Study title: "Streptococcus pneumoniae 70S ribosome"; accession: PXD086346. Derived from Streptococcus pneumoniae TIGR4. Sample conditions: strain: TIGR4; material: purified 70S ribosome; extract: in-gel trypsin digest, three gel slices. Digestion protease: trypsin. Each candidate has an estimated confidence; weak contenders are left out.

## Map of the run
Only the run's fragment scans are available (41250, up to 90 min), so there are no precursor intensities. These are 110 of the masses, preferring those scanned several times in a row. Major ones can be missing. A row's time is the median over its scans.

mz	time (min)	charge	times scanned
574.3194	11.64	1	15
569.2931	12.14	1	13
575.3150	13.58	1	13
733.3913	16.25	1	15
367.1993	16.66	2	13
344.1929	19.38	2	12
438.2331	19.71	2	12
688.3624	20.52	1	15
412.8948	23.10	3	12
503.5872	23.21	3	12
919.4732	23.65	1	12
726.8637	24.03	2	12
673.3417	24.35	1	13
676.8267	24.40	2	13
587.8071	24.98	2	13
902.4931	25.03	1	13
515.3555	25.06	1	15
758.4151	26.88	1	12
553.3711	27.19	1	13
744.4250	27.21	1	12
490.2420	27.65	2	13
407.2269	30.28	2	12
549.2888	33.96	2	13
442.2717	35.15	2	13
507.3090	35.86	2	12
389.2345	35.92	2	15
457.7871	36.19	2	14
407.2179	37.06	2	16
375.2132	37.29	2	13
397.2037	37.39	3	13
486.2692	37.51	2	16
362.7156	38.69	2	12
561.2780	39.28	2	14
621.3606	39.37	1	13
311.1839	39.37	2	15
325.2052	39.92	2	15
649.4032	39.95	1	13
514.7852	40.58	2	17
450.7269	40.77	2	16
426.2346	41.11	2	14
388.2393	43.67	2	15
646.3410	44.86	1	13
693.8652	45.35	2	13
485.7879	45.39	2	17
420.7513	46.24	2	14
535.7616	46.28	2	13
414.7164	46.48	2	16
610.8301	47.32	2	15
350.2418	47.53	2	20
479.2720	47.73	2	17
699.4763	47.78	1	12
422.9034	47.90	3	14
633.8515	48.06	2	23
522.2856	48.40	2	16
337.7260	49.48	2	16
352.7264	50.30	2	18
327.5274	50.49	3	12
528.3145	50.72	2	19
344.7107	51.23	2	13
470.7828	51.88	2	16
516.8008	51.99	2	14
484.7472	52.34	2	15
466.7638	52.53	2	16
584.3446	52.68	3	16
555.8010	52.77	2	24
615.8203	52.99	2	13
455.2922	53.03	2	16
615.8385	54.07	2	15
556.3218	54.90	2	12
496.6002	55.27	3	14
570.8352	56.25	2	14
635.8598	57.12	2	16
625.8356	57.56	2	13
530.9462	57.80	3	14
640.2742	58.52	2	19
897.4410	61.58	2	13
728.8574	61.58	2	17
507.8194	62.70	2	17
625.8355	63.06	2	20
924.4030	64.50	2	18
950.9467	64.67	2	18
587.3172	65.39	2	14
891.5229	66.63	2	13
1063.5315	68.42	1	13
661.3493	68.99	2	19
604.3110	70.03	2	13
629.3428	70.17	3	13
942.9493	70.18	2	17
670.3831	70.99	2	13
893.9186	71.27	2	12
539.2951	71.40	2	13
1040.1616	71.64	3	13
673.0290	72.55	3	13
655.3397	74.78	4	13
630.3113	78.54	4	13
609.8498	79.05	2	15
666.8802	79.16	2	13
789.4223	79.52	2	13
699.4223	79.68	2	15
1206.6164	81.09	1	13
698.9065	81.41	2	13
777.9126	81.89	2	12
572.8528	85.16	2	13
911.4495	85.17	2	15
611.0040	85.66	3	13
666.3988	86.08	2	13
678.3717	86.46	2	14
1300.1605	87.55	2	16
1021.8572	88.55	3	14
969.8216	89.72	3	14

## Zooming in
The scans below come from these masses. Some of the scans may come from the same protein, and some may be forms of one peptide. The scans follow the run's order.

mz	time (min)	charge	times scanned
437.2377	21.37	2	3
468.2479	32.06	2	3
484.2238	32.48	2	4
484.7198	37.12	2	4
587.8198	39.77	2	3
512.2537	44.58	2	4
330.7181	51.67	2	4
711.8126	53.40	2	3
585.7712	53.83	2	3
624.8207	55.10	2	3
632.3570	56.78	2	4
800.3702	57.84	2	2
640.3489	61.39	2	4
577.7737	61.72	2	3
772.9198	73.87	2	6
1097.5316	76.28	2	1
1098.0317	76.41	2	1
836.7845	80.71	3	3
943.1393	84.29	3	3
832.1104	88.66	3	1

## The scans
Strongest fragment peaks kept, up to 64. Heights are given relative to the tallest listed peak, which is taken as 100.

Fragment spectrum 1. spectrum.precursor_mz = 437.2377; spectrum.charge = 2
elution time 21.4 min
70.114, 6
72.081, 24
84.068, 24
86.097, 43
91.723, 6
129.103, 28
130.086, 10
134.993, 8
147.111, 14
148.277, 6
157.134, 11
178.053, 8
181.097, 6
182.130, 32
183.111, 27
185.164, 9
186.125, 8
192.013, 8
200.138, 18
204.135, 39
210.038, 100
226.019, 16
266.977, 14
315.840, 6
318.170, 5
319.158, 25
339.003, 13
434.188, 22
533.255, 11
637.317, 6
Assignments: imm. L/I 86.097, y2 204.135, y1-18 129.103, y3 319.158, imm. V 72.081, y4 434.188, a2 200.138, y1 147.111, y5 533.255, y1-17 130.086, y2-18 186.125
Interpretation: QVLVDDGK, probability 0.99
Protein: Pyruvate kinase (pyk, A0A0H2UPJ3)

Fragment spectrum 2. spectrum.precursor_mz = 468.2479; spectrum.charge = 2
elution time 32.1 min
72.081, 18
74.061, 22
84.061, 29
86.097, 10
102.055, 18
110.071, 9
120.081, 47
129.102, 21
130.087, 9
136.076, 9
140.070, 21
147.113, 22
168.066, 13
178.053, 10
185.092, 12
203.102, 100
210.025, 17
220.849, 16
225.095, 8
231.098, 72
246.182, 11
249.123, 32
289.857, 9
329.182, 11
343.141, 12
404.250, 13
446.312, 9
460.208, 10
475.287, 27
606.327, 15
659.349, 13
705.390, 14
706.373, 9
Assignments: a2 203.102, b2 231.098, y5 475.287, y1 147.113, a1 74.061, y1-18 129.102, imm. E 102.055, imm. V 72.081, y6 606.327, y7 705.390, y4 404.250, int(ASAV) 329.182, y2 246.182, y1-17 130.087
Interpretation: TEVMASAVK, probability 0.99
Protein: Pyruvate kinase (pyk, A0A0H2UPJ3)

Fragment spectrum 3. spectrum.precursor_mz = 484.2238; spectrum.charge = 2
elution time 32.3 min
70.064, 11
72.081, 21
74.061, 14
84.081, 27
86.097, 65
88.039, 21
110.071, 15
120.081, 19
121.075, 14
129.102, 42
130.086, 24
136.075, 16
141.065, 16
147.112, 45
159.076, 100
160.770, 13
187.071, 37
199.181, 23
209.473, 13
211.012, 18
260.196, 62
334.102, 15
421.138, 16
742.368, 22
Assignments: a2 159.076, imm. L/I 86.097, y2 260.196, y1 147.112, y1-18 129.102, b2 187.071, imm. K-17 84.081, y1-17 130.086, a1 88.039, int(SSMD) 421.138, imm. T 74.061
Interpretation: DATSSMDIK, probability 0.90
Protein: Pyruvate kinase (pyk, A0A0H2UPJ3)

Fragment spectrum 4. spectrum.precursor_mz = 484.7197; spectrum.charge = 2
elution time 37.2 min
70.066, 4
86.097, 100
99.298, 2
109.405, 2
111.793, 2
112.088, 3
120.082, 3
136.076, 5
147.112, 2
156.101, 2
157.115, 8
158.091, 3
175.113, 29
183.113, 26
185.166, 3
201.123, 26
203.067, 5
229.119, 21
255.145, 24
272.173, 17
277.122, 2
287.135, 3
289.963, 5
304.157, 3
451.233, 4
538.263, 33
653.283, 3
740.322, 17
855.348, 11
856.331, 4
Assignments: imm. L/I 86.097, y4 538.263, a2 201.123, b2 229.119, y6 740.322, y7 855.348, int(DS) 203.067, y3 451.233, y5 653.283, y1-17 158.091, y2-17 287.135, imm. F 120.082, imm. R-17 112.088
Interpretation: LDSDSFER, probability 0.99
Protein: Pyruvate kinase (pyk, A0A0H2UPJ3)

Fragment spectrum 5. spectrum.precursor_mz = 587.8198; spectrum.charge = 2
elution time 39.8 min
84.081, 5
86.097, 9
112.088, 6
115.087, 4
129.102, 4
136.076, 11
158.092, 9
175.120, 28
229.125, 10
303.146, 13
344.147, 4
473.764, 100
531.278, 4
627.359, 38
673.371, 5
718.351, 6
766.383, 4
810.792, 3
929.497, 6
Assignments: y8^2 473.764, y6 627.359, y1 175.120, imm. Y 136.076, imm. L/I 86.097, y1-17 158.092, imm. R-17 112.088, b8 929.497, y9^2 531.278
Interpretation: LDYRPNAVAR, probability 0.99
Protein: Catabolite control protein A (ccpA, A0A0H2URS9)

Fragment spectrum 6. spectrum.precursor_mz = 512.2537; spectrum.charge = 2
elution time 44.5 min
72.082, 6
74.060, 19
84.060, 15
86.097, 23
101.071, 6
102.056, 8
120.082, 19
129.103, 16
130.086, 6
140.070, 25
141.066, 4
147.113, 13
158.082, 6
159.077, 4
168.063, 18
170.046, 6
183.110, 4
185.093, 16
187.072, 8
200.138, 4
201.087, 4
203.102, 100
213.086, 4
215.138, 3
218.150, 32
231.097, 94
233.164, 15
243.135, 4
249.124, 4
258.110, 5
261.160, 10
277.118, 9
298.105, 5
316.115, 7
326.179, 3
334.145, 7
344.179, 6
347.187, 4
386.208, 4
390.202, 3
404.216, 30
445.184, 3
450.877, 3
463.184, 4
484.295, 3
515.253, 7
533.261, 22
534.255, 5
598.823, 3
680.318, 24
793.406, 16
Assignments: a2 203.102, b2 231.097, y2 218.150, y4 404.216, y6 680.318, imm. L/I 86.097, y5 533.261, imm. F 120.082, a1 74.060, y1-18 129.103, y7 793.406, int(LF-28) 233.164, y1 147.113, int(LF) 261.160, int(FE) 277.118, int(EG) 187.072, imm. E 102.056, int(EGE) 316.115, y5-18 515.253, b3 344.179, y1-17 130.086, int(GEA) 258.110, int(EGE-18) 298.105, y4-18 386.208, int(FEGE) 463.184, y3 347.187, int(FE-28) 249.124, int(EL) 243.135, int(EG-28) 159.077, int(EA) 201.087, b2-18 213.086, y2-18 200.138, int(EL-28) 215.138, int(ELF) 390.202
Interpretation: TELFEGEAK, probability 0.99
Protein: Pyruvate kinase (pyk, A0A0H2UPJ3)

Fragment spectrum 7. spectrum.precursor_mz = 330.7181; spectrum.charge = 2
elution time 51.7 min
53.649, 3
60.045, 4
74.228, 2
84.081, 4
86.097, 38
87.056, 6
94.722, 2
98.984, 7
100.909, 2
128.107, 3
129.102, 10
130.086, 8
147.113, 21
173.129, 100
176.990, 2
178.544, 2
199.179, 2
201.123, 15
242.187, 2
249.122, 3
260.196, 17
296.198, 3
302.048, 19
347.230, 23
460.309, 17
Assignments: no ion series assigned
Interpretation: unknown

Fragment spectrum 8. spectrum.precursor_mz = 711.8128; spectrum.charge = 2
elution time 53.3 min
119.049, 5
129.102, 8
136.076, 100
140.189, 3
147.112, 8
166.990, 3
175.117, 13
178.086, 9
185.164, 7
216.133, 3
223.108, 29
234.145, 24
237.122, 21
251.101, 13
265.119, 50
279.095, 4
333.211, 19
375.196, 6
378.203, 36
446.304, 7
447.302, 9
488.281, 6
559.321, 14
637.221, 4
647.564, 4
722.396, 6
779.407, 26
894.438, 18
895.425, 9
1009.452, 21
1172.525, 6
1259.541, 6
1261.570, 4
Assignments: imm. Y 136.076, a2 223.108, y7 779.407, y9 1009.452, y8 894.438, y5 559.321, b2 251.101, y1 175.117, y10 1172.525, y3 375.196, y4 488.281, y11 1259.541, y6 722.396, int(YD) 279.095
Interpretation: YSYDDGYALAER, probability 0.99
Protein: Catabolite control protein A (ccpA, A0A0H2URS9)

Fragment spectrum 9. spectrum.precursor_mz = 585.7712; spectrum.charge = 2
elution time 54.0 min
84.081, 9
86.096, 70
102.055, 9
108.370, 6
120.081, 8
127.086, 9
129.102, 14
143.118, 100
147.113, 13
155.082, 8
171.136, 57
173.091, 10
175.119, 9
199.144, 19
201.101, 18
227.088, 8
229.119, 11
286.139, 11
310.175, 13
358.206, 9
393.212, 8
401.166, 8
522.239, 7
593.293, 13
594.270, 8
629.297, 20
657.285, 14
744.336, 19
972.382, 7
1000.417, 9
Assignments: a2 143.118, imm. L/I 86.096, y1-18 129.102, y5 657.285, y2 310.175, y5-64 593.293, y1 147.113, int(ID) 229.119, b3 286.139, imm. K-17 84.081, y8 1000.417, imm. E 102.055, y3-64 393.212, b4 401.166
Interpretation: GIDDIAEM[+15.9949]YK, probability 0.99
Protein: Catabolite control protein A (ccpA, A0A0H2URS9)

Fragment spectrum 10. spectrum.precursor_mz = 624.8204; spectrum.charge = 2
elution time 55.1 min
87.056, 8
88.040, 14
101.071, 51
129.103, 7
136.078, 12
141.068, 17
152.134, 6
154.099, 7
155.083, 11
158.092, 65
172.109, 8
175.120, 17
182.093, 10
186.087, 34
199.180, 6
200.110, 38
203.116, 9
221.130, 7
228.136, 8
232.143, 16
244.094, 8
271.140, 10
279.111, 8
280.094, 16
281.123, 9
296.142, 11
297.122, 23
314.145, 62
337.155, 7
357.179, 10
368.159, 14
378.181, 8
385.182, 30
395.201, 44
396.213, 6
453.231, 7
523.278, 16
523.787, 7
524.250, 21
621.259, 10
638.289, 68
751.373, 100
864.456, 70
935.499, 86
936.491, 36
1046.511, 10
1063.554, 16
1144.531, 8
Assignments: y6 751.373, y8 935.499, y7 864.456, y5 638.289, a2 158.092, b3 314.145, imm. Q 101.071, y3 395.201, b2 186.087, b4 385.182, b3-17 297.122, y4 524.250, y1 175.120, y9-18^2 523.278, y2 232.143, y9 1063.554, b4-17 368.159, imm. Y 136.078, y5-17 621.259, int(LNE) 357.179, int(AQA) 271.140, int(LN) 228.136, a1 87.056, int(NE) 244.094, y3-17 378.181
Interpretation: NAQALLNEYGR, probability 0.99
Protein: Pyruvate kinase (pyk, A0A0H2UPJ3)

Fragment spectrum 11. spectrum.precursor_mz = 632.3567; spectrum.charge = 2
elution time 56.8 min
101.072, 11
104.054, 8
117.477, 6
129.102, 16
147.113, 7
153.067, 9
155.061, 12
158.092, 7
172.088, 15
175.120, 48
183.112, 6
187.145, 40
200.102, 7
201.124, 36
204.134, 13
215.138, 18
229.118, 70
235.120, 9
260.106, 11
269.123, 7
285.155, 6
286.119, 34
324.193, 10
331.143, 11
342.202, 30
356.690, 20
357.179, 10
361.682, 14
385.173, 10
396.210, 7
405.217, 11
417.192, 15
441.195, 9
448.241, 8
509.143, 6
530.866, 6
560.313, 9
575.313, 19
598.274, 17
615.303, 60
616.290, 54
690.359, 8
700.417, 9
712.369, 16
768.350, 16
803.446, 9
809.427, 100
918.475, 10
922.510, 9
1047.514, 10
Assignments: y7 809.427, b2 229.118, y1 175.120, int(LT-28) 187.145, a2 201.124, b3 342.202, y6^2 356.690, y5 575.313, int(LT) 215.138, y6 712.369, b3-18 324.193, int(PH) 235.120, y8 922.510, y7-18^2 396.210, y1-17 158.092
Interpretation: EVLLPHGLTER, probability 0.99
Protein: Catabolite control protein A (ccpA, A0A0H2URS9)

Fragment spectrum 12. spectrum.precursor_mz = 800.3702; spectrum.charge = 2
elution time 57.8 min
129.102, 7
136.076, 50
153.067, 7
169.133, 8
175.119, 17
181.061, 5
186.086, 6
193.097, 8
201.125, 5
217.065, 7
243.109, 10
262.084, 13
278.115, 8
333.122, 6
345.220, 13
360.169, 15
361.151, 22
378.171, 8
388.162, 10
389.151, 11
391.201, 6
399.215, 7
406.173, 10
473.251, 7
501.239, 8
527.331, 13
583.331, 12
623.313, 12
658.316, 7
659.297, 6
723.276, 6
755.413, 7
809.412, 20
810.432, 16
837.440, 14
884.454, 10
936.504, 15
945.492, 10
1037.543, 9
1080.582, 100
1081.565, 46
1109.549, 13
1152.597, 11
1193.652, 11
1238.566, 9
Assignments: imm. Y 136.076, y1 175.119, y8 936.504, y7 837.440, b2 262.084, y3 345.220, y5 623.313, y10 1152.597, y9 1037.543, b3 333.122
Interpretation: M[+15.9949]NADDTVTIYDVAR, probability 0.99
Protein: Catabolite control protein A (ccpA, A0A0H2URS9)
Probable co-eluting peptide: QGGYLPVENNPALAR [z=2] - b2 186.086, b3 243.109, b4 406.173, y5 527.331, y7 755.413, y8 884.454, y10 1080.582, y11 1193.652

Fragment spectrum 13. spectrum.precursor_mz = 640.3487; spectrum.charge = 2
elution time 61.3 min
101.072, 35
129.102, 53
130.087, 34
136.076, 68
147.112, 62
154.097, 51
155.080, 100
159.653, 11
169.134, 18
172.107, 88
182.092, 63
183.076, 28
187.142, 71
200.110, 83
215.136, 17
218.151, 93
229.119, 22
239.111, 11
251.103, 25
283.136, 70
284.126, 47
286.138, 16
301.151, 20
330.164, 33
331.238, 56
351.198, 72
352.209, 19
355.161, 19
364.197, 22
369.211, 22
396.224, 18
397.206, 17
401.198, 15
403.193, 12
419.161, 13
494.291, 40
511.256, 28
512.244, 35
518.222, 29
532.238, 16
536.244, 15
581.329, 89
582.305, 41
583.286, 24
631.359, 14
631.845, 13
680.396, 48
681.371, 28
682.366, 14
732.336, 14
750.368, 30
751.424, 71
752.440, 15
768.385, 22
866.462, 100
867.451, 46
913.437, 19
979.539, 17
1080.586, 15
Assignments: y8 866.462, y2 218.151, y5 581.329, a2 172.107, y7 751.424, b3-18 283.136, imm. Y 136.076, b2-18 182.092, y1 147.112, y3 331.238, y1-18 129.102, y6 680.396, b3-17 284.126, y4 494.291, b5-17 512.244, a1 101.072, y1-17 130.087, int(TID) 330.164, b2-17 183.076, b5-18 511.256, int(SY) 251.103, b8-18 768.385, int(ID) 229.119, b3 301.151, b4-18 396.224, y9 979.539, b4-17 397.206, int(DAV) 286.138, y10 1080.586, parent-17^2 631.845
Interpretation: QATIDAVSYLAK, probability 0.99
Protein: Catabolite control protein A (ccpA, A0A0H2URS9)

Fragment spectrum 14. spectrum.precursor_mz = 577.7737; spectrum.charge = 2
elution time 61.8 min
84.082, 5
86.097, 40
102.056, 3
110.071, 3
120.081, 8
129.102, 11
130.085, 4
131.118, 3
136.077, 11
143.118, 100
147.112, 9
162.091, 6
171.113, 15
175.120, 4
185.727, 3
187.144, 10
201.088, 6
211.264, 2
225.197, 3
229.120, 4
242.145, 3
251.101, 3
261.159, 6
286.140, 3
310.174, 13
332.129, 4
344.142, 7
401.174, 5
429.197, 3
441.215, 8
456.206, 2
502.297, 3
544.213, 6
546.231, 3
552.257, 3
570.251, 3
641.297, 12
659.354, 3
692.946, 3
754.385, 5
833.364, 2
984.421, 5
Against scan 9, the neutral mass is about 16.00 Da lighter. Recurring here: scan 9's b3, b4, y1 and y2. Moved by the same mass: that scan's y5 to 641.297, y8 to 984.421.
Assignments: a2 143.118, imm. L/I 86.097, b2 171.113, y2 310.174, y5 641.297, imm. Y 136.077, y1-18 129.102, y1 147.112, y3 441.215, int(IDD) 344.142, int(AE) 201.088, imm. K-17 84.082, y8 984.421, b4 401.174, y6 754.385, y1-17 130.085, int(ID) 229.120, int(AEM) 332.129, y4 570.251, y4-18 552.257, int(DIAE) 429.197, imm. E 102.056, b3 286.140
Interpretation: GIDDIAEMYK, probability 0.99
Protein: Catabolite control protein A (ccpA, A0A0H2URS9)

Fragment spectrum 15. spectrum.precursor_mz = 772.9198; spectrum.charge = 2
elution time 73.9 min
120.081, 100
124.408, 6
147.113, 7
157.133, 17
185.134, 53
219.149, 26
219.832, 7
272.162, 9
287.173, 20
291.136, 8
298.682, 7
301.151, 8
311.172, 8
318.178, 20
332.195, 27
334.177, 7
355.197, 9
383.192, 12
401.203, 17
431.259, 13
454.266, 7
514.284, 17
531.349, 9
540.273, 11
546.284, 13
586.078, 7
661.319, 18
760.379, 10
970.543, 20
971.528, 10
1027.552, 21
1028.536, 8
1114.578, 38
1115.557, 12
Assignments: imm. F 120.081, b11 1114.578, b3 332.195, y10 1027.552, y3 318.178, y6 661.319, a2 157.133, y10^2 514.284, b4 431.259, y5 546.284, y7 760.379, int(SGPL) 355.197, y3-17 301.151, y1 147.113, int(FVS) 334.177
Interpretation: IAFVSGPLVDDINGK, probability 0.99
Protein: Catabolite control protein A (ccpA, A0A0H2URS9)

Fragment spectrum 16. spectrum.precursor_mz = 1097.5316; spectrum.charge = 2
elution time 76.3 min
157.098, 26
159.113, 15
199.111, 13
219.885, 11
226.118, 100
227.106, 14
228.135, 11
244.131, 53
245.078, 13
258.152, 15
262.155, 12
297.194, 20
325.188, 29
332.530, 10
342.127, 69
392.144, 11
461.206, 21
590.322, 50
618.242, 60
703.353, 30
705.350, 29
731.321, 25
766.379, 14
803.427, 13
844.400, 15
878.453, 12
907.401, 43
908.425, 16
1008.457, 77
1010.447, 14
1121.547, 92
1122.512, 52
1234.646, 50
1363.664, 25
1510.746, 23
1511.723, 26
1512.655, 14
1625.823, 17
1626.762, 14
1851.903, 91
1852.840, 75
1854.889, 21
Assignments: b3-18 226.118, y10 1121.547, y9 1008.457, int(PEDFE) 618.242, b3 244.131, y5 590.322, y11 1234.646, y8 907.401, b4-18 325.188, y6 705.350, b2 157.098, y12 1363.664, y13 1510.746, int(ED) 245.078, y2 262.155, int(EDF) 392.144
Interpretation: GVSVPEDFEIITSDDSQISR, probability 0.99
Protein: Catabolite control protein A (ccpA, A0A0H2URS9)

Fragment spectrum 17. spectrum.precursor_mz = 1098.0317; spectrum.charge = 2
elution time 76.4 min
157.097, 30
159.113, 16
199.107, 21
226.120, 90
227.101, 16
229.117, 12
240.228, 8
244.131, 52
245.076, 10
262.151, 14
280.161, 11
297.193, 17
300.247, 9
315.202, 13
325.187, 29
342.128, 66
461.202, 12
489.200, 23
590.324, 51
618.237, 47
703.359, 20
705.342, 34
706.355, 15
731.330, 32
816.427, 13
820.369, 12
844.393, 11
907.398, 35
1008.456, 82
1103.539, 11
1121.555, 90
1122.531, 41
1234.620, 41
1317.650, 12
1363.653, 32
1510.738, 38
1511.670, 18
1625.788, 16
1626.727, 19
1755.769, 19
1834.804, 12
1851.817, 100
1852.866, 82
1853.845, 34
Assignments: b3-18 226.120, y10 1121.555, y9 1008.456, int(PED) 342.128, b3 244.131, y5 590.324, int(PEDFE) 618.237, y11 1234.620, y13 1510.738, y8 907.398, y6 705.342, y12 1363.653, b2 157.097, b4-18 325.187, int(PEDF) 489.200, int(PE-28) 199.107, y14 1625.788, int(PE) 227.101, y2 262.151, y16-17 1834.804, y7 820.369, y10-18 1103.539, int(ED) 245.076
Interpretation: GVSVPEDFEIITSDDSQISR as its M+1 isotope, probability 0.99
Protein: Catabolite control protein A (ccpA, A0A0H2URS9)

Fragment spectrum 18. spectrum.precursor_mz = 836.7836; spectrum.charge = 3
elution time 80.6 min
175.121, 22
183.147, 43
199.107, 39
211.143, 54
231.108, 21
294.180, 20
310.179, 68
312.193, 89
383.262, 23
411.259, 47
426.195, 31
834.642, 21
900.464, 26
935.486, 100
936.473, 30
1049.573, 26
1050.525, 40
Assignments: y8 935.486, b3 312.193, y2 310.179, int(PI) 211.143, b4 411.259, b2 199.107, b3-18 294.180
Interpretation: TPIVLAGTVDVEHQLPSVNIDYK, probability 0.60; alternatively something else, probability 0.40
Protein: Catabolite control protein A (ccpA, A0A0H2URS9), if the peptide is right

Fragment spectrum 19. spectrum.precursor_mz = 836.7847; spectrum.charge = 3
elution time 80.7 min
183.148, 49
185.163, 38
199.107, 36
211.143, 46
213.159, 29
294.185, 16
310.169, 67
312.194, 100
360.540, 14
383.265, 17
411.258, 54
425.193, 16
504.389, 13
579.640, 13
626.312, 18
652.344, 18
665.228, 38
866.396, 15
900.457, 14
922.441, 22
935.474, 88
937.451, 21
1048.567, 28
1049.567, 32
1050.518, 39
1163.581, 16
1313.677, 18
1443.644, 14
Assignments: b3 312.194, y8 935.474, b4 411.258, b2 199.107, y9 M+1 1049.567, y9 1048.567, int(PSVNID) 626.312, y11 1313.677, a4 383.265, b3-18 294.185
Interpretation: TPIVLAGTVDVEHQLPSVNIDYK, probability 0.90
Protein: Catabolite control protein A (ccpA, A0A0H2URS9)

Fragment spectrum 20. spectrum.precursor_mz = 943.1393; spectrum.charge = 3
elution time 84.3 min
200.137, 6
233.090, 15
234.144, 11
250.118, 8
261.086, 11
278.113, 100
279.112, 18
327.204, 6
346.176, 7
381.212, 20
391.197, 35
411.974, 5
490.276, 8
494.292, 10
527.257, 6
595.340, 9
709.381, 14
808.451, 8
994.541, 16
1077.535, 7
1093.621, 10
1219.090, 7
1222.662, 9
Assignments: b2 278.113, b3 391.197, y3 381.212, y9 994.541, y6 709.381, b2-17 261.086, y2 234.144, y4 494.292, y10 1093.621, y11 1222.662, y5 595.340, a2 250.118, y7 808.451, y22^2 1219.090, int(NIV) 327.204
Interpretation: YNIVLANSDEDNEKEVSVVNTLFSK, probability 0.99
Protein: Catabolite control protein A (ccpA, A0A0H2URS9)

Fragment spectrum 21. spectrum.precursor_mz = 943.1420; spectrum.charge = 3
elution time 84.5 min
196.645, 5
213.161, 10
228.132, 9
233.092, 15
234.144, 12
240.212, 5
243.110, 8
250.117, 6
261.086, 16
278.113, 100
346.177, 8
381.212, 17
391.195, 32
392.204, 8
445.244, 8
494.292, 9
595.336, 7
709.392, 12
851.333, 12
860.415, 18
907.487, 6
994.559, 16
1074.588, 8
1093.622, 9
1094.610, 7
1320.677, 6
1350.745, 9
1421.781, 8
Same precursor as scan 20 and at about the same time. Shared peaks include that scan's b3, y2, y3, y4, y5, y6, y9 and y10.
Assignments: b2 278.113, b3 391.195, y3 381.212, y9 994.559, b2-17 261.086, y6 709.392, y2 234.144, y4 494.292, y10 1093.622, y12 1350.745, int(NI) 228.132, y5 595.336, a2 250.117
Interpretation: YNIVLANSDEDNEKEVSVVNTLFSK, probability 0.90
Protein: Catabolite control protein A (ccpA, A0A0H2URS9)

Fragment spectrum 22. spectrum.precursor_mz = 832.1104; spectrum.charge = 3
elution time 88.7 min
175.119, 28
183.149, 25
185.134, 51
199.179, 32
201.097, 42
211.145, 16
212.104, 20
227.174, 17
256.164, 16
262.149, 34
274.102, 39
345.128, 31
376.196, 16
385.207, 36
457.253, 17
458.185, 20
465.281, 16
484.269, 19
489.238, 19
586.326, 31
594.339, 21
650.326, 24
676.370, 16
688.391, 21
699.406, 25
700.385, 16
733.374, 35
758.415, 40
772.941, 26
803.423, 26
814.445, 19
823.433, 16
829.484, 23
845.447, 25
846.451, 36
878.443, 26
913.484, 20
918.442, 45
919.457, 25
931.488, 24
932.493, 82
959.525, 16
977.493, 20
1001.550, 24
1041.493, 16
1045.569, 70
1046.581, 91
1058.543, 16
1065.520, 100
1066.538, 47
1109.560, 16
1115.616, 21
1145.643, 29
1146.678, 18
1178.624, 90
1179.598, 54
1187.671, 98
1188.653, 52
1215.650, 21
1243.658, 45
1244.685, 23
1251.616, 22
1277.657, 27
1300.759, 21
Assignments: y19^2 1045.569, b11 1243.658, y6-64 586.326, y1 175.119, y8 878.443, y7-64 699.406, b8 931.488, y6 650.326, y11 1251.616, b10 1115.616, b8-18 913.484, b4-18 484.269, b8-18^2 457.253, y9 1041.493
Interpretation: FTRPNLTTIAQPLYDLGAISM[+15.9949]R, probability 0.90
Protein: Catabolite control protein A (ccpA, A0A0H2URS9)
Probable co-eluting peptide: ALAEVLFDDESALIR [z=2] - b3 256.164, b4 385.207, y6 688.391, y7 803.423, y9 1065.520

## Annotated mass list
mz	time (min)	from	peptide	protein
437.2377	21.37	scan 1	QVLVDDGK	pyk
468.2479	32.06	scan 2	TEVMASAVK	pyk
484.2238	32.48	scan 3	DATSSMDIK	pyk
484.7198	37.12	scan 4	LDSDSFER	pyk
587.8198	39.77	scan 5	LDYRPNAVAR	ccpA
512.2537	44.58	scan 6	TELFEGEAK	pyk
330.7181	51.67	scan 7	unassigned	-
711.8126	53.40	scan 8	YSYDDGYALAER	ccpA
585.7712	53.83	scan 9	GIDDIAEM[+15.9949]YK	ccpA
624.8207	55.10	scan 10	NAQALLNEYGR	pyk
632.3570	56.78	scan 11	EVLLPHGLTER	ccpA
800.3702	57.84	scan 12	M[+15.9949]NADDTVTIYDVAR	ccpA
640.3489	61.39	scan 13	QATIDAVSYLAK	ccpA
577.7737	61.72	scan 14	GIDDIAEMYK	ccpA
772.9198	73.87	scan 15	IAFVSGPLVDDINGK	ccpA
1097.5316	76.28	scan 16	GVSVPEDFEIITSDDSQISR	ccpA
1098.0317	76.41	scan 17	GVSVPEDFEIITSDDSQISR as its M+1 isotope	ccpA
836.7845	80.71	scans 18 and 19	TPIVLAGTVDVEHQLPSVNIDYK	ccpA
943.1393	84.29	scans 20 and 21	YNIVLANSDEDNEKEVSVVNTLFSK	ccpA
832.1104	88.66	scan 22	FTRPNLTTIAQPLYDLGAISM[+15.9949]R	ccpA

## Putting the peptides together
- Scans 1, 2, 3, 4, 6 and 10: 6 peptides of Pyruvate kinase (pyk, A0A0H2UPJ3). These scans cover residues 96-104, 148-155, 362-380 and 384-401 of its 501 residues.
- Scans 5, 8, 9, 11, 12, 13, 14, 15, 16, 17, 19, 20, 21 and 22: 11 peptides of Catabolite control protein A (ccpA, A0A0H2URS9). These scans cover residues 1-14, 48-57, 85-119, 144-178, 183-197, 224-235, 263-304 and 319-329 of its 336 residues. Scan 18 may belong here too.